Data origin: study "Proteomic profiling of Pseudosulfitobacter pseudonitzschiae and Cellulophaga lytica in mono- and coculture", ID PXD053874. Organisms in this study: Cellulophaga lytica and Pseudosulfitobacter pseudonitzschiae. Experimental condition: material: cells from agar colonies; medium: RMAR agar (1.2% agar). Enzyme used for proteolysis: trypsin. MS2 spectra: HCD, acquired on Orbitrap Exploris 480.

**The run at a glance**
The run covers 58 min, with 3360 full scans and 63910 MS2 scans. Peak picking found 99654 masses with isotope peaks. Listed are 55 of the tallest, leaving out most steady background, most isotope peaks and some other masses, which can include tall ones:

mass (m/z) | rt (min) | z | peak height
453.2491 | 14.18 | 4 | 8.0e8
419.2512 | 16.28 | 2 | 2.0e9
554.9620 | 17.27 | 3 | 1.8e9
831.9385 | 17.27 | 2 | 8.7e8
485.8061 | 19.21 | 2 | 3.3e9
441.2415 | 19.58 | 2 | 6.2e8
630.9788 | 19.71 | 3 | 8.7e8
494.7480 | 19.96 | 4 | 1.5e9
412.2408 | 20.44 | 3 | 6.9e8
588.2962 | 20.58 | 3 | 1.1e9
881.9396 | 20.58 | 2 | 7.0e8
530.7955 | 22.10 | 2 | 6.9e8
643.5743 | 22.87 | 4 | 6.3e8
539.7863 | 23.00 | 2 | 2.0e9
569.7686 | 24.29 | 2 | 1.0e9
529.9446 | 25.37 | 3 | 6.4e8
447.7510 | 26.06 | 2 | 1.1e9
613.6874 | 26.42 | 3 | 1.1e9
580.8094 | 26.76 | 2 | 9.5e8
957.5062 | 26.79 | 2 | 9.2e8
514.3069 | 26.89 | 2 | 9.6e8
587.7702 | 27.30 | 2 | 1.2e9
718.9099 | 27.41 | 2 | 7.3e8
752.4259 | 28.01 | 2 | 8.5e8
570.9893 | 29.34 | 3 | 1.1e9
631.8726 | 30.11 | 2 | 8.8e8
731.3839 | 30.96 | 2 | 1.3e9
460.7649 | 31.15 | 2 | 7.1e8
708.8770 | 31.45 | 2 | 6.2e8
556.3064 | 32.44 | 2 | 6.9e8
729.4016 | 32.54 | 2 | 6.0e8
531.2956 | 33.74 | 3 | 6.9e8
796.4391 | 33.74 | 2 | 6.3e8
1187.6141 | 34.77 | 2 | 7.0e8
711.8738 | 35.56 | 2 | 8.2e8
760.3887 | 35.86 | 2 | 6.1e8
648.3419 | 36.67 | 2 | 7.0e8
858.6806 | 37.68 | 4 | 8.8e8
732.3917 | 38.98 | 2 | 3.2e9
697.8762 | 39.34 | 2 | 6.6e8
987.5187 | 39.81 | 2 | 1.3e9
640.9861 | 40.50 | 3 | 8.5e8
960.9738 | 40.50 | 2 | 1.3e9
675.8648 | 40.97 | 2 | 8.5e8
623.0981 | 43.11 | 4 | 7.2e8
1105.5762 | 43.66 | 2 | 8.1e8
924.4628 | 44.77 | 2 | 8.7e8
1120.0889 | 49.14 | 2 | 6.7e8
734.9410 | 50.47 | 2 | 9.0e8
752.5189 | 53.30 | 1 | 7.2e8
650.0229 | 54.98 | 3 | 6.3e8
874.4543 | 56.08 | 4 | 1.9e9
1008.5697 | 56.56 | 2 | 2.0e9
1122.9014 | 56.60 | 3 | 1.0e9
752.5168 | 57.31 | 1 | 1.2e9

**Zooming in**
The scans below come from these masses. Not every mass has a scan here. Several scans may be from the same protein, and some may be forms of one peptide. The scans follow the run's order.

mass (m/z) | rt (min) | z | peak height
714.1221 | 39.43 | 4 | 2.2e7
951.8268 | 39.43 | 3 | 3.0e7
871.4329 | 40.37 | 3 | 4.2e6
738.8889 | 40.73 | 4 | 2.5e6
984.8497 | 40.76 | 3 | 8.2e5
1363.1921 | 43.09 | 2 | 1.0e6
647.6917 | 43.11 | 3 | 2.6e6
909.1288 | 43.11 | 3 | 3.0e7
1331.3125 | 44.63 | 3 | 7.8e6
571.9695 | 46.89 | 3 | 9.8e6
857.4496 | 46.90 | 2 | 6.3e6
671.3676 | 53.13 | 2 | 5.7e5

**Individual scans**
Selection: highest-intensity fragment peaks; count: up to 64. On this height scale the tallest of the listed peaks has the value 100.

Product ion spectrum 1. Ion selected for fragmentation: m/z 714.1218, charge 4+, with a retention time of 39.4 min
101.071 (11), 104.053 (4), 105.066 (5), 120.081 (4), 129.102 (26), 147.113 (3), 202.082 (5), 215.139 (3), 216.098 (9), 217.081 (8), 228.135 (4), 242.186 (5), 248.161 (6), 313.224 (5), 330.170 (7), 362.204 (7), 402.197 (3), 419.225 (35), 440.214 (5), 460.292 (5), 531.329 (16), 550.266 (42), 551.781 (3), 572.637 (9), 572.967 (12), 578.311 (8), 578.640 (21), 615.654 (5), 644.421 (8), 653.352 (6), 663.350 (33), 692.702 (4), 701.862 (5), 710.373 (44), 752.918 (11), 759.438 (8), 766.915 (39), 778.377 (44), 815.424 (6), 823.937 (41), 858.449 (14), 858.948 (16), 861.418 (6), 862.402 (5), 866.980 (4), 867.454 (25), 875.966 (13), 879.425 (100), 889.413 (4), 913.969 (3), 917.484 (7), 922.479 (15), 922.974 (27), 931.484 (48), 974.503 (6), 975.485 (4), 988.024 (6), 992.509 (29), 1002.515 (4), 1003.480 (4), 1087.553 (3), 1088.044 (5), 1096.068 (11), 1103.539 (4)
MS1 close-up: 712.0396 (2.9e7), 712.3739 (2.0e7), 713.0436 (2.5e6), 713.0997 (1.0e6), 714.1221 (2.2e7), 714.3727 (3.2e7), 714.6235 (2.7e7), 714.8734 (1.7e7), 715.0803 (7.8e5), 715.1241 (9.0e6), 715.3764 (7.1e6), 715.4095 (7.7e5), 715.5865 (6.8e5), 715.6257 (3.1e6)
What each peak is: 147.11 [y1], 248.16 [y2], 362.20 [y3], 419.23 [y4], 550.27 [y5], 663.35 [y6], 778.38 [y7], 879.43 [y8], 440.21 [y8²⁺], 992.51 [y9], 242.19 [b2], 313.22 [b3], 460.29 [b4], 531.33 [b5], 759.44 [b7], 653.35 [b11²⁺], 710.37 [b12²⁺], 766.92 [b13²⁺], 823.94 [b14²⁺], 867.45 [b15²⁺], 578.64 [b15³⁺], 931.48 [b16²⁺], 988.02 [b17²⁺], 692.70 [b18³⁺], 1096.07 [b19²⁺], 129.10 [y1-H2O], 402.20 [y4-NH3], 861.42 [y8-H2O], 862.40 [y8-NH3], 974.50 [y9-H2O], 975.49 [y9-NH3], 1103.54 [y10-NH3], 551.78 [y10-H2O²⁺], 701.86 [b12-NH3²⁺], 815.42 [b14-NH3²⁺], 858.45 [b15-H2O²⁺], 922.48 [b16-H2O²⁺], 922.97 [b16-NH3²⁺], 1087.55 [b19-NH3²⁺], 202.08 [internal NS], 215.14 [internal IT], 216.10 [internal SQ], 217.08 [internal TD], 228.14 [internal NL], 101.07 [immonium Q], 104.05 [immonium M], 120.08 [immonium F], 858.95 [b15-H2O²⁺ M+1]
Putative peptide: KLAFAIDQDRFNLNSQITDLMGNTK
Probability correct: 99%
Alternative assignments: n/a

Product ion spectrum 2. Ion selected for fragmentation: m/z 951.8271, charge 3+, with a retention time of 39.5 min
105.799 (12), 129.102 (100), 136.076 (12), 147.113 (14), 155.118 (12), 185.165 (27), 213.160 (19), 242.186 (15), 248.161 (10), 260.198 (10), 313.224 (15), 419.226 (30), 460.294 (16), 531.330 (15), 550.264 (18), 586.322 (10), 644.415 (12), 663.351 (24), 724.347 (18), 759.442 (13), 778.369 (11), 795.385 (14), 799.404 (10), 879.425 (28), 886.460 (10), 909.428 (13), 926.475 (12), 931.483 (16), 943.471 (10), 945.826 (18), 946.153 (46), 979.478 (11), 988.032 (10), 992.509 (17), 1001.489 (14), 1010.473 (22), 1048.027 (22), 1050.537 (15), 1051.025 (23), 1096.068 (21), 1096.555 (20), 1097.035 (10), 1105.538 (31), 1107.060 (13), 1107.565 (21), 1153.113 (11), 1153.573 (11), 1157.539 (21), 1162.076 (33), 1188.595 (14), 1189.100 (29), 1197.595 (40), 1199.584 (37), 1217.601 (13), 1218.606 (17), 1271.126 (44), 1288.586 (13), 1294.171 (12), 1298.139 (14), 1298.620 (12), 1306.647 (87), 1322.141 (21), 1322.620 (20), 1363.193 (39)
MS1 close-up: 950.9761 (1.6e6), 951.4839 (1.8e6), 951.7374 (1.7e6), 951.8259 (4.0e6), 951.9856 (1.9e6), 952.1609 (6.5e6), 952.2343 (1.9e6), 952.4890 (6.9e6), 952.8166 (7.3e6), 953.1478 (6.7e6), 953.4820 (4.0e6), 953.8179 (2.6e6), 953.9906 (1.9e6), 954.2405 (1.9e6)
Same neutral mass as scan 1, in a different charge state and at about the same time. Recurring here: scan 1's b19²⁺, y1, y2, y4, y5, y6, y8 and y9.
What each peak is: 147.11 [y1], 248.16 [y2], 419.23 [y4], 550.26 [y5], 663.35 [y6], 879.43 [y8], 992.51 [y9], 926.48 [y16²⁺], 1048.03 [y18²⁺], 1105.54 [y19²⁺], 1162.08 [y20²⁺], 1197.60 [y21²⁺], 1271.13 [y22²⁺], 1306.65 [y23²⁺], 1363.19 [y24²⁺], 242.19 [b2], 313.22 [b3], 460.29 [b4], 531.33 [b5], 644.42 [b6], 759.44 [b7], 931.48 [b16²⁺], 988.03 [b17²⁺], 1096.07 [b19²⁺], 129.10 [y1-H2O], 1153.57 [y20-NH3²⁺], 1188.60 [y21-H2O²⁺], 1298.14 [y23-NH3²⁺], 945.83 [prec-H2O³⁺], 946.15 [prec-NH3³⁺], 1189.10 [y21-H2O²⁺ M+1]
Putative peptide: KLAFAIDQDRFNLNSQITDLMGNTK
Probability correct: 99%
Alternative assignments: n/a
Probable second peptide in the scan: IVSSAPMVIKDDPTLMFTNAGMNQFK [z=3] - 213.16 [b2], 724.35 [y6], 795.39 [y7], 909.43 [y8], 1010.47 [y9], 1157.54 [y10], 1288.59 [y11]

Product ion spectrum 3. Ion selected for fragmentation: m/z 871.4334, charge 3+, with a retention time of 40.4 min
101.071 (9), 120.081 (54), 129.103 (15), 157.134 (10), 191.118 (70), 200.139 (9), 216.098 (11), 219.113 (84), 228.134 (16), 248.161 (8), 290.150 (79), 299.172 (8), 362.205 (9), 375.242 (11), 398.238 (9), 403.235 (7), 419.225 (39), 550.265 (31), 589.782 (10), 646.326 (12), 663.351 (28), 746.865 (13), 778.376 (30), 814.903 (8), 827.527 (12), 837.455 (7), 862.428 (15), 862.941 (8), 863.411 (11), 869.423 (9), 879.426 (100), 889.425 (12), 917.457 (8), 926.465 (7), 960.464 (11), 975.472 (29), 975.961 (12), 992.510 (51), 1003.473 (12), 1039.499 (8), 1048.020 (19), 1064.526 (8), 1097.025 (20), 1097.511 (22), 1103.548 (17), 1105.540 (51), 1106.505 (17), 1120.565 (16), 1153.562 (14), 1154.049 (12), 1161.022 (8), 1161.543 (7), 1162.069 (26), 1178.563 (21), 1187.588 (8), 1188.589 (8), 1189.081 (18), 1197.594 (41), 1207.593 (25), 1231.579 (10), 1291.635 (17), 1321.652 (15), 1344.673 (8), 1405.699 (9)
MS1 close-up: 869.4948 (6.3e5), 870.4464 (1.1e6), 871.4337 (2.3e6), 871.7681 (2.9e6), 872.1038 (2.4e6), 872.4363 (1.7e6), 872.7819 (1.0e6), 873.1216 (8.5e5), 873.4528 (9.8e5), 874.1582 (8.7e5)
Compared with scan 1, this peptide measures about 241.18 Da lighter. Shared peaks include that scan's y2, y3, y4, y5, y6, y7, y8 and y9. Moved by the same mass, divided by the ion's charge: scan 1's b4 to 219.11 (b2 here), b5 to 290.15 (b3 here), b12²⁺ to 589.78 (b10²⁺ here), b15²⁺ to 746.87 (b13²⁺ here), b19²⁺ to 975.47 (b17²⁺ here).
What each peak is: 248.16 [y2], 362.21 [y3], 419.23 [y4], 550.27 [y5], 663.35 [y6], 778.38 [y7], 879.43 [y8], 992.51 [y9], 1120.57 [y10], 1207.59 [y11], 1321.65 [y12], 926.47 [y16²⁺], 1048.02 [y18²⁺], 1105.54 [y19²⁺], 1162.07 [y20²⁺], 1197.59 [y21²⁺], 219.11 [b2], 290.15 [b3], 403.24 [b4], 646.33 [b6], 917.46 [b8], 1064.53 [b9], 1178.56 [b10], 589.78 [b10²⁺], 1291.64 [b11], 1405.70 [b12], 746.87 [b13²⁺], 975.47 [b17²⁺], 129.10 [y1-H2O], 1103.55 [y10-NH3], 1039.50 [y18-NH3²⁺], 1097.03 [y19-NH3²⁺], 1153.56 [y20-NH3²⁺], 1188.59 [y21-H2O²⁺], 1189.08 [y21-NH3²⁺], 1161.54 [b10-NH3], 191.12 [a2], 375.24 [a4], 200.14 [internal NL-CO], 216.10 [internal SQ], 228.13 [internal NL], 101.07 [immonium Q], 120.08 [immonium F]
Putative peptide: AFAIDQDRFNLNSQITDLMGNTK
Probability correct: 99%
Alternative assignments: n/a

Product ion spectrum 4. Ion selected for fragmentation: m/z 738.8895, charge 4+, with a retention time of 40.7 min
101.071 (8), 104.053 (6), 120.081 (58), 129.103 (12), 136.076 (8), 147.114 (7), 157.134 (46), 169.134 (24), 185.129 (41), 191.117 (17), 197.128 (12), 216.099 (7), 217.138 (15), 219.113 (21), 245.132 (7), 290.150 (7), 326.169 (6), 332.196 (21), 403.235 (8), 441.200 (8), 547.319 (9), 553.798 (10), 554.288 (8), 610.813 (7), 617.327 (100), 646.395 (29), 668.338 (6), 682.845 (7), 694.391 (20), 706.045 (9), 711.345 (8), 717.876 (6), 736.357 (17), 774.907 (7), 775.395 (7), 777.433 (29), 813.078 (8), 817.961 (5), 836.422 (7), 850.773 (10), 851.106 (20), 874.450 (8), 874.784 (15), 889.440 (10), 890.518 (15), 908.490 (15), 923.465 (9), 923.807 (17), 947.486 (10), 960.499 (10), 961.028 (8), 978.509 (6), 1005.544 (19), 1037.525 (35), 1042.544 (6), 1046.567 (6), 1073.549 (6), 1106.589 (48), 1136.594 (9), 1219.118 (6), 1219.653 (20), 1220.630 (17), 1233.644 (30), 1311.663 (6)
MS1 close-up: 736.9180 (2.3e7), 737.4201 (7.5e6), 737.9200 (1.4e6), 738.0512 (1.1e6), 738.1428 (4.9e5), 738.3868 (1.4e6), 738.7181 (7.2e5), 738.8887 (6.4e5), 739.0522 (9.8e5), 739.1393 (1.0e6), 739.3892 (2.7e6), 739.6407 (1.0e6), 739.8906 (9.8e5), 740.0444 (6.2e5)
What each peak is: 147.11 [y1], 197.13 [y5³⁺], 646.40 [y6], 777.43 [y7], 890.52 [y8], 1005.54 [y9], 1106.59 [y10], 553.80 [y10²⁺], 1219.65 [y11], 717.88 [y13²⁺], 774.91 [y14²⁺], 1219.12 [y21²⁺], 813.08 [y21³⁺], 850.77 [y22³⁺], 874.45 [y23³⁺], 923.47 [y24³⁺], 185.13 [b2], 332.20 [b3], 403.24 [b4], 129.10 [y1-H2O], 157.13 [a2], 191.12 [internal AF-CO], 216.10 [internal SQ], 217.14 [internal LM-CO], 219.11 [internal AF], 245.13 [internal LM], 290.15 [internal AFA], 101.07 [immonium Q], 104.05 [immonium M], 120.08 [immonium F], 851.11 [y22³⁺ M+1], 874.78 [y23³⁺ M+1], 923.81 [y24³⁺ M+1]
Putative peptide: LAFAIDQDRFNLNSQITDLMGNTKVK
Probability correct: 99%
Alternative assignments: n/a

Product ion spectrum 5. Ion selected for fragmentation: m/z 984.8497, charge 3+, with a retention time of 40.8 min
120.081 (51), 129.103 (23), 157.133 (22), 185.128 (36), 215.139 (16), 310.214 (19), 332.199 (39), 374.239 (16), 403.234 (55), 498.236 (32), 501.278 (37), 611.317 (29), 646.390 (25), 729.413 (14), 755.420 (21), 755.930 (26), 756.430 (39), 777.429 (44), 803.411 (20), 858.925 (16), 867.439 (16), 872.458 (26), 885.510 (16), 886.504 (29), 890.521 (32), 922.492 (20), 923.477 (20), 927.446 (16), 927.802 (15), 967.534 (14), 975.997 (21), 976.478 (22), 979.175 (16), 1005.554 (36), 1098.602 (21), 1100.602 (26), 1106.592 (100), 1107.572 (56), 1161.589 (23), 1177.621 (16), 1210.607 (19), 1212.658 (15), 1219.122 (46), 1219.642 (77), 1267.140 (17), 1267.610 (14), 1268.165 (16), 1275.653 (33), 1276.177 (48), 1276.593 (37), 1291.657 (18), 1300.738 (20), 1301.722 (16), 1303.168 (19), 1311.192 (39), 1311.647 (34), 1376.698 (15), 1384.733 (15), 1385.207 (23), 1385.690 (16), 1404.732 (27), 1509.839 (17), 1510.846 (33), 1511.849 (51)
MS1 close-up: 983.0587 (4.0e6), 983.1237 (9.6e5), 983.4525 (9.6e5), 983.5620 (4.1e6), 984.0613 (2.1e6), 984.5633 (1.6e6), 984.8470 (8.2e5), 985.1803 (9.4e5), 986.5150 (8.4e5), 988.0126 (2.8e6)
Same neutral mass as scan 4, at another charge and at about the same time. Recurring here: scan 4's b4, y6, y7, y8, y9, y10, y21²⁺ and y24³⁺.
What each peak is: 646.39 [y6], 777.43 [y7], 890.52 [y8], 1005.55 [y9], 1106.59 [y10], 1161.59 [y20²⁺], 1219.12 [y21²⁺], 1275.65 [y22²⁺], 1311.19 [y23²⁺], 1384.73 [y24²⁺], 923.48 [y24³⁺], 185.13 [b2], 332.20 [b3], 403.23 [b4], 1177.62 [b10], 1291.66 [b11], 1404.73 [b12], 803.41 [b14²⁺], 867.44 [b15²⁺], 129.10 [y1-H2O], 1210.61 [y21-NH3²⁺], 1267.14 [y22-NH3²⁺], 858.93 [b15-NH3²⁺], 157.13 [a2], 979.18 [prec-NH3³⁺], 215.14 [internal IT], 120.08 [immonium F]
Putative peptide: LAFAIDQDRFNLNSQITDLMGNTKVK
Probability correct: 99%
Alternative assignments: n/a

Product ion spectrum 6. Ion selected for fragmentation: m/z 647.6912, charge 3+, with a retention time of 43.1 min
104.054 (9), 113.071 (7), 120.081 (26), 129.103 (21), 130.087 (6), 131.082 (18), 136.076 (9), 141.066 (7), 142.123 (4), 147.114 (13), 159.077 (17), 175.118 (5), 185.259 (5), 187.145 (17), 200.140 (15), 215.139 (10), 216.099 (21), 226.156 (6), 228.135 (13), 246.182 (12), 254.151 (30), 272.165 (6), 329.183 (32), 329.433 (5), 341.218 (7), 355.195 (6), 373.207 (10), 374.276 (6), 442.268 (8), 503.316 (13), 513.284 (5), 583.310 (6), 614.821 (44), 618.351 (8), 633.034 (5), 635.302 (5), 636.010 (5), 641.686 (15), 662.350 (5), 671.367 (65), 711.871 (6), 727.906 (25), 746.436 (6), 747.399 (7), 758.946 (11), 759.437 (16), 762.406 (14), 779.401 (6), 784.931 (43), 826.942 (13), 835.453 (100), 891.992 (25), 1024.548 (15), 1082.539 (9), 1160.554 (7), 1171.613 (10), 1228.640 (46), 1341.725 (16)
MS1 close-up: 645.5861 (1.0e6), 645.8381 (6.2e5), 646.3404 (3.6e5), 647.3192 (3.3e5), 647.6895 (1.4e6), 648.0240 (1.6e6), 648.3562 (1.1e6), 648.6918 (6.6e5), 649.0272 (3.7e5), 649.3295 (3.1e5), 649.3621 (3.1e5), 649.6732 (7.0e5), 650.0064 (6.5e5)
What each peak is: 147.11 [y1], 246.18 [y2], 374.28 [y3], 503.32 [y4], 618.35 [y5], 746.44 [y6], 1024.55 [y8], 1171.61 [y9], 1228.64 [y10], 614.82 [y10²⁺], 1341.73 [y11], 671.37 [y11²⁺], 727.91 [y12²⁺], 784.93 [y13²⁺], 835.45 [y14²⁺], 891.99 [y15²⁺], 159.08 [b2], 272.17 [b3], 373.21 [b4], 662.35 [b12²⁺], 129.10 [y1-H2O], 130.09 [y1-NH3], 826.94 [y14-NH3²⁺], 141.07 [b2-H2O], 254.15 [b3-H2O], 355.20 [b4-H2O], 583.31 [b6-NH3], 131.08 [a2], 641.69 [prec-H2O³⁺], 187.15 [internal TI-CO], 200.14 [internal NL-CO], 215.14 [internal TI], 216.10 [internal TN], 228.14 [internal NL], 329.18 [internal ITN], 341.22 [internal NLL], 442.27 [internal ITNL], 104.05 [immonium M], 120.08 [immonium F]
Putative peptide: GTITNLLGFMFKDEKVK
Probability correct: 99%
Alternative assignments: n/a

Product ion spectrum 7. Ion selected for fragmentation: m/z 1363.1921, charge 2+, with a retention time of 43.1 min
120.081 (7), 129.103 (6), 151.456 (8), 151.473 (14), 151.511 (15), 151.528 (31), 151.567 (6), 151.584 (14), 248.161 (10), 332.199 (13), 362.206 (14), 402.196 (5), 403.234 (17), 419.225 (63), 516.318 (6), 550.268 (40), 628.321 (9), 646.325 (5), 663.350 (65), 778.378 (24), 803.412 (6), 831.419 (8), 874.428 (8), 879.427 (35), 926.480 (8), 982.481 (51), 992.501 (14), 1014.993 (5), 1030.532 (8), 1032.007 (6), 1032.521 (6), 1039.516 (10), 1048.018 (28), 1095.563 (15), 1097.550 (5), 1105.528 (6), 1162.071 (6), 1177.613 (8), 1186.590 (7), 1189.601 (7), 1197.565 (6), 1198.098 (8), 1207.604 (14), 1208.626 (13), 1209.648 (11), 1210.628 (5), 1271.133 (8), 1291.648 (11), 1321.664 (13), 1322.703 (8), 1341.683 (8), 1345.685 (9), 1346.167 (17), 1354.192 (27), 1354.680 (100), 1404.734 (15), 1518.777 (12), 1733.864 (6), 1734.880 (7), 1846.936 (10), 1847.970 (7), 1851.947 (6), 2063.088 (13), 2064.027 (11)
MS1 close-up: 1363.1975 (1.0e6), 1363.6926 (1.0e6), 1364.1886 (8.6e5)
Compared with scan 3, the neutral mass is about 113.09 Da heavier. Shared peaks include that scan's y8, y9, y11, y12, y16²⁺, y18²⁺, y19²⁺ and y20²⁺. Moved by the same mass: scan 3's b2 to 332.20 (b3 here), b3 to 403.23 (b4 here), b4 to 516.32 (b5 here), b8 to 1030.53 (b9 here), b9 to 1177.61 (b10 here).
What each peak is: 248.16 [y2], 362.21 [y3], 419.23 [y4], 550.27 [y5], 663.35 [y6], 778.38 [y7], 879.43 [y8], 992.50 [y9], 1207.60 [y11], 1321.66 [y12], 1851.95 [y16], 926.48 [y16²⁺], 1048.02 [y18²⁺], 1105.53 [y19²⁺], 1162.07 [y20²⁺], 1271.13 [y22²⁺], 332.20 [b3], 403.23 [b4], 516.32 [b5], 874.43 [b8], 1030.53 [b9], 1177.61 [b10], 1291.65 [b11], 1404.73 [b12], 1518.78 [b13], 803.41 [b14²⁺], 1733.86 [b15], 1846.94 [b16], 1032.01 [b18²⁺], 129.10 [y1-H2O], 402.20 [y4-NH3], 646.33 [y6-NH3], 1189.60 [y11-H2O], 1039.52 [y18-NH3²⁺], 1354.19 [prec-H2O²⁺], 1354.68 [prec-NH3²⁺], 120.08 [immonium F], 1734.88 [b15 M+1]
Putative peptide: LAFAIDQDRFNLNSQITDLMGNTK
Probability correct: 99%
Alternative assignments: n/a

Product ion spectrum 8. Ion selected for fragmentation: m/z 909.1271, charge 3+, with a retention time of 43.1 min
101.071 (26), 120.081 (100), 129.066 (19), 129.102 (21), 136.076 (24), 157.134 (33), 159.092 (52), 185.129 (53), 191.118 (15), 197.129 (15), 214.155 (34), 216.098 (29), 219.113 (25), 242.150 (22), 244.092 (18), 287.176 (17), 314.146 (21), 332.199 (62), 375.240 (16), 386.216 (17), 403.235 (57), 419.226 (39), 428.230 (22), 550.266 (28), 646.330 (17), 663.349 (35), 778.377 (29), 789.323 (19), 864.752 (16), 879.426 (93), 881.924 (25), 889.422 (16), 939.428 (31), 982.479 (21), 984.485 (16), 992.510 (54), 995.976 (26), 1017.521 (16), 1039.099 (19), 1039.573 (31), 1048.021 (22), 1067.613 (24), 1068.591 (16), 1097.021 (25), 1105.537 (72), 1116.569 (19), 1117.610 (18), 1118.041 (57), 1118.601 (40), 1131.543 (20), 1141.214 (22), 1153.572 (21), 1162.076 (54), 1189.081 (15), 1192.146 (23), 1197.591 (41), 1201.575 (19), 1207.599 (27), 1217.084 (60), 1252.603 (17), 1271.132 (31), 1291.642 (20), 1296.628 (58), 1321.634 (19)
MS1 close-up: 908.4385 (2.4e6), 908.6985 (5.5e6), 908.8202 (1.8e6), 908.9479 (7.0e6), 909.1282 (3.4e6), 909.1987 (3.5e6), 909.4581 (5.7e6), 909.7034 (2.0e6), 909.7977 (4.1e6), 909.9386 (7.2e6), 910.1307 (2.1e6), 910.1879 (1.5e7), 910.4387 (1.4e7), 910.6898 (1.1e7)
Same neutral mass as scan 7, in a different charge state and at about the same time. Shared peaks include that scan's y7, y8, y9, y11, y18²⁺, y19²⁺, y20²⁺ and y22²⁺.
What each peak is: 419.23 [y4], 550.27 [y5], 663.35 [y6], 778.38 [y7], 879.43 [y8], 992.51 [y9], 1207.60 [y11], 1321.63 [y12], 1048.02 [y18²⁺], 1105.54 [y19²⁺], 1162.08 [y20²⁺], 1197.59 [y21²⁺], 1271.13 [y22²⁺], 185.13 [b2], 332.20 [b3], 403.24 [b4], 1291.64 [b11], 646.33 [b11²⁺], 129.10 [y1-H2O], 1097.02 [y19-NH3²⁺], 1153.57 [y20-NH3²⁺], 1189.08 [y21-NH3²⁺], 157.13 [a2], 375.24 [a4], 191.12 [internal AF-CO], 214.16 [internal QI-CO], 216.10 [internal SQ], 219.11 [internal AF], 242.15 [internal QI], 244.09 [internal DQ], 101.07 [immonium Q], 120.08 [immonium F]
Putative peptide: LAFAIDQDRFNLNSQITDLMGNTK
Probability correct: 99%
Alternative assignments: n/a

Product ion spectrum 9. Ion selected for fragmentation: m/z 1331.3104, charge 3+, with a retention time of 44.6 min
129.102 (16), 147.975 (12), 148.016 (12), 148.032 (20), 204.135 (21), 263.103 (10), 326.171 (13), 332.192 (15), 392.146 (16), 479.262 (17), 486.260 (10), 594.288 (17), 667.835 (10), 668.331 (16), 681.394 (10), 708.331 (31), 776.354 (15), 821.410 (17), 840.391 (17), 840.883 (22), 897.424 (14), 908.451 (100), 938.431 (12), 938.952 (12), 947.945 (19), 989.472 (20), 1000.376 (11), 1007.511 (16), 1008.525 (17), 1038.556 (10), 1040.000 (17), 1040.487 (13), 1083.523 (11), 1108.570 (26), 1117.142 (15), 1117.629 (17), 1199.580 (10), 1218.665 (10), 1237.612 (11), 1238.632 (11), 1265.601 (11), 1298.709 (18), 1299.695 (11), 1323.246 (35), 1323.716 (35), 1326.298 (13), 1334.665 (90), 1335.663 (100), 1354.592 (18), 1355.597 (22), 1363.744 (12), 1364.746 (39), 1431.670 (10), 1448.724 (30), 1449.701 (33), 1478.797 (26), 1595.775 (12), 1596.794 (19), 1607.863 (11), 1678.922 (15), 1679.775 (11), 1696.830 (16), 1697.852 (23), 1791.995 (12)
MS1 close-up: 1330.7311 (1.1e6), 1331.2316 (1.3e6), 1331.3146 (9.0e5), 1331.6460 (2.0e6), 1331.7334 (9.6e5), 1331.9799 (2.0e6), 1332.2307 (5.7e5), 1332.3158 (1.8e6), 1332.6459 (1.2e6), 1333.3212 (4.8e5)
What each peak is: 204.14 [y2], 332.19 [y3], 479.26 [y4], 594.29 [y5], 708.33 [y6], 821.41 [y7], 908.45 [y8], 1007.51 [y9], 1108.57 [y10], 1237.61 [y11], 1334.67 [y12], 667.84 [y12²⁺], 1448.72 [y13], 1595.78 [y14], 1696.83 [y15], 263.10 [b2], 392.15 [b3], 1354.59 [b11], 1679.78 [b14], 840.39 [b14²⁺], 129.10 [y1-H2O], 1431.67 [y13-NH3], 938.43 [b16-H2O²⁺], 938.95 [b16-NH3²⁺], 989.47 [b17-NH3²⁺], 1040.00 [b18-NH3²⁺], 326.17 [internal PVE], 668.33 [y12²⁺ M+1], 1335.66 [y12 M+1], 1355.60 [b11 M+1]
Putative peptide: DFEYNSNELKNPVEITTTSLTFNPETVSLNDFQGK
Probability correct: 99%
Alternative assignments: n/a

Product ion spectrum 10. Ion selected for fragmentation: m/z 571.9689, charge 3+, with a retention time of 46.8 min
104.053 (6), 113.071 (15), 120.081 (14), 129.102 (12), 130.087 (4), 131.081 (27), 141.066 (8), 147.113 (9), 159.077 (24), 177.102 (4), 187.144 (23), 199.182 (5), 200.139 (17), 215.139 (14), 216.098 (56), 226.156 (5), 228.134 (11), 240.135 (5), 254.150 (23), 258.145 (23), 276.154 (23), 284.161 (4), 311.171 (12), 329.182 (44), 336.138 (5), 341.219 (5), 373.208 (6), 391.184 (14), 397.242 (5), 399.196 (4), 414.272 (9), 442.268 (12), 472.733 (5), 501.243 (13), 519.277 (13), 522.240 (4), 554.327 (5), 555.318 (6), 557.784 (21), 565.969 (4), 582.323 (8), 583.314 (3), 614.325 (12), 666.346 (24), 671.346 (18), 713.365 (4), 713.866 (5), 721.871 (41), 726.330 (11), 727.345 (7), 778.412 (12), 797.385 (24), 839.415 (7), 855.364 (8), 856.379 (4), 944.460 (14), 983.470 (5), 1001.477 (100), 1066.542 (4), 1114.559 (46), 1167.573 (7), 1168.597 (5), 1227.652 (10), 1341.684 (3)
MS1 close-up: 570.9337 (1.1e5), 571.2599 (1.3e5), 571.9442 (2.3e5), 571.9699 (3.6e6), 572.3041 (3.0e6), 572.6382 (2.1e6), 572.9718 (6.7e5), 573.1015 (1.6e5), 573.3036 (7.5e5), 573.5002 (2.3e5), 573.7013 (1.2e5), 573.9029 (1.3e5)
Compared with scan 6, this peptide measures about 227.17 Da lighter. Shared peaks include scan 6's b2, b4 and y1. Shifted by that mass: that scan's y4 to 276.15 (y2 here), y5 to 391.18 (y3 here), y6 to 519.28 (y4 here), y8 to 797.39 (y6 here), y9 to 944.46 (y7 here).
What each peak is: 147.11 [y1], 276.15 [y2], 391.18 [y3], 519.28 [y4], 666.35 [y5], 797.39 [y6], 399.20 [y6²⁺], 944.46 [y7], 472.73 [y7²⁺], 1001.48 [y8], 501.24 [y8²⁺], 1114.56 [y9], 557.78 [y9²⁺], 1227.65 [y10], 614.33 [y10²⁺], 1341.68 [y11], 671.35 [y11²⁺], 721.87 [y12²⁺], 778.41 [y13²⁺], 159.08 [b2], 373.21 [b4], 129.10 [y1-H2O], 130.09 [y1-NH3], 258.15 [y2-H2O], 983.47 [y8-H2O], 713.37 [y12-NH3²⁺], 141.07 [b2-H2O], 254.15 [b3-H2O], 582.32 [b6-H2O], 583.31 [b6-NH3], 131.08 [a2], 565.97 [prec-H2O³⁺], 187.14 [internal TI-CO], 200.14 [internal NL-CO], 215.14 [internal TI], 216.10 [internal TN], 228.13 [internal NL], 311.17 [internal ITN-H2O], 329.18 [internal ITN], 336.14 [internal GFM], 341.22 [internal NLL], 442.27 [internal ITNL], 522.24 [internal MFKD], 104.05 [immonium M], 120.08 [immonium F], 713.87 [y12-NH3²⁺ M+1]
Putative peptide: GTITNLLGFMFKDEK
Probability correct: 99%
Alternative assignments: n/a

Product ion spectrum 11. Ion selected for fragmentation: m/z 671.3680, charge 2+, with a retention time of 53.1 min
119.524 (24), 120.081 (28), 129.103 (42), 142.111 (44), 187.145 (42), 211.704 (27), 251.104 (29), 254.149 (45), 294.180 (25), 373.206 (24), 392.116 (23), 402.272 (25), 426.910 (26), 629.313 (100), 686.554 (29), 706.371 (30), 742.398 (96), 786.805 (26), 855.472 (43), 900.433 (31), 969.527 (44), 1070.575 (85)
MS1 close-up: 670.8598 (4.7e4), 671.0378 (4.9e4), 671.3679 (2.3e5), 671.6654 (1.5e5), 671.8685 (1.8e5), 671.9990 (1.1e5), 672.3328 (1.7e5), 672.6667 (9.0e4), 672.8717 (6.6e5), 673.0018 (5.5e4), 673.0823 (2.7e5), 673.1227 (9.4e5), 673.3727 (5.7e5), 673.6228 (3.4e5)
Relative to scan 10, the neutral mass is about 372.16 Da lighter. Recurring here: scan 10's b4. Shifted by that mass: that scan's y5 to 294.18 (y2 here), y8 to 629.31 (y5 here), y9 to 742.40 (y6 here), y10 to 855.47 (y7 here), y11 to 969.53 (y8 here).
What each peak is: 294.18 [y2], 629.31 [y5], 742.40 [y6], 855.47 [y7], 969.53 [y8], 1070.58 [y9], 373.21 [b4], 129.10 [y1-H2O], 254.15 [b3-H2O], 120.08 [immonium F]
Putative peptide: GTITNLLGFMFK
Probability correct: 99%
Alternative assignments: n/a

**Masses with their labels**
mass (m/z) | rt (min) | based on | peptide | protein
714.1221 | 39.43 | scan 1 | KLAFAIDQDRFNLNSQITDLMGNTK | Putative outer membrane protein (F0RD54)
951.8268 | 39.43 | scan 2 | KLAFAIDQDRFNLNSQITDLMGNTK | Putative outer membrane protein (F0RD54)
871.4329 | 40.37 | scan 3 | AFAIDQDRFNLNSQITDLMGNTK | Putative outer membrane protein (F0RD54)
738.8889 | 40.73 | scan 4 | LAFAIDQDRFNLNSQITDLMGNTKVK | Putative outer membrane protein (F0RD54)
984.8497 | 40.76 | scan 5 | LAFAIDQDRFNLNSQITDLMGNTKVK | Putative outer membrane protein (F0RD54)
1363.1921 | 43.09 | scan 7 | LAFAIDQDRFNLNSQITDLMGNTK | Putative outer membrane protein (F0RD54)
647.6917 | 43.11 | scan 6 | GTITNLLGFMFKDEKVK | Putative outer membrane protein (F0RD54)
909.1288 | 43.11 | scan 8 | LAFAIDQDRFNLNSQITDLMGNTK | Putative outer membrane protein (F0RD54)
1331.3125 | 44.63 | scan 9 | DFEYNSNELKNPVEITTTSLTFNPETVSLNDFQGK | Putative outer membrane protein (F0RD54)
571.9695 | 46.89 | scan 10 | GTITNLLGFMFKDEK | Putative outer membrane protein (F0RD54)
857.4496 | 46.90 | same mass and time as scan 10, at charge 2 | GTITNLLGFMFKDEK | Putative outer membrane protein (F0RD54)
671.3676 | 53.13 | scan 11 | GTITNLLGFMFK | Putative outer membrane protein (F0RD54)

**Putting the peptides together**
- Scans 1, 2, 3, 4, 5, 6, 7, 8, 9, 10 and 11: 8 peptides of Putative outer membrane protein (Celly_1932, F0RD54). These scans cover residues 362-388, 447-481 and 491-507 of its 912 residues.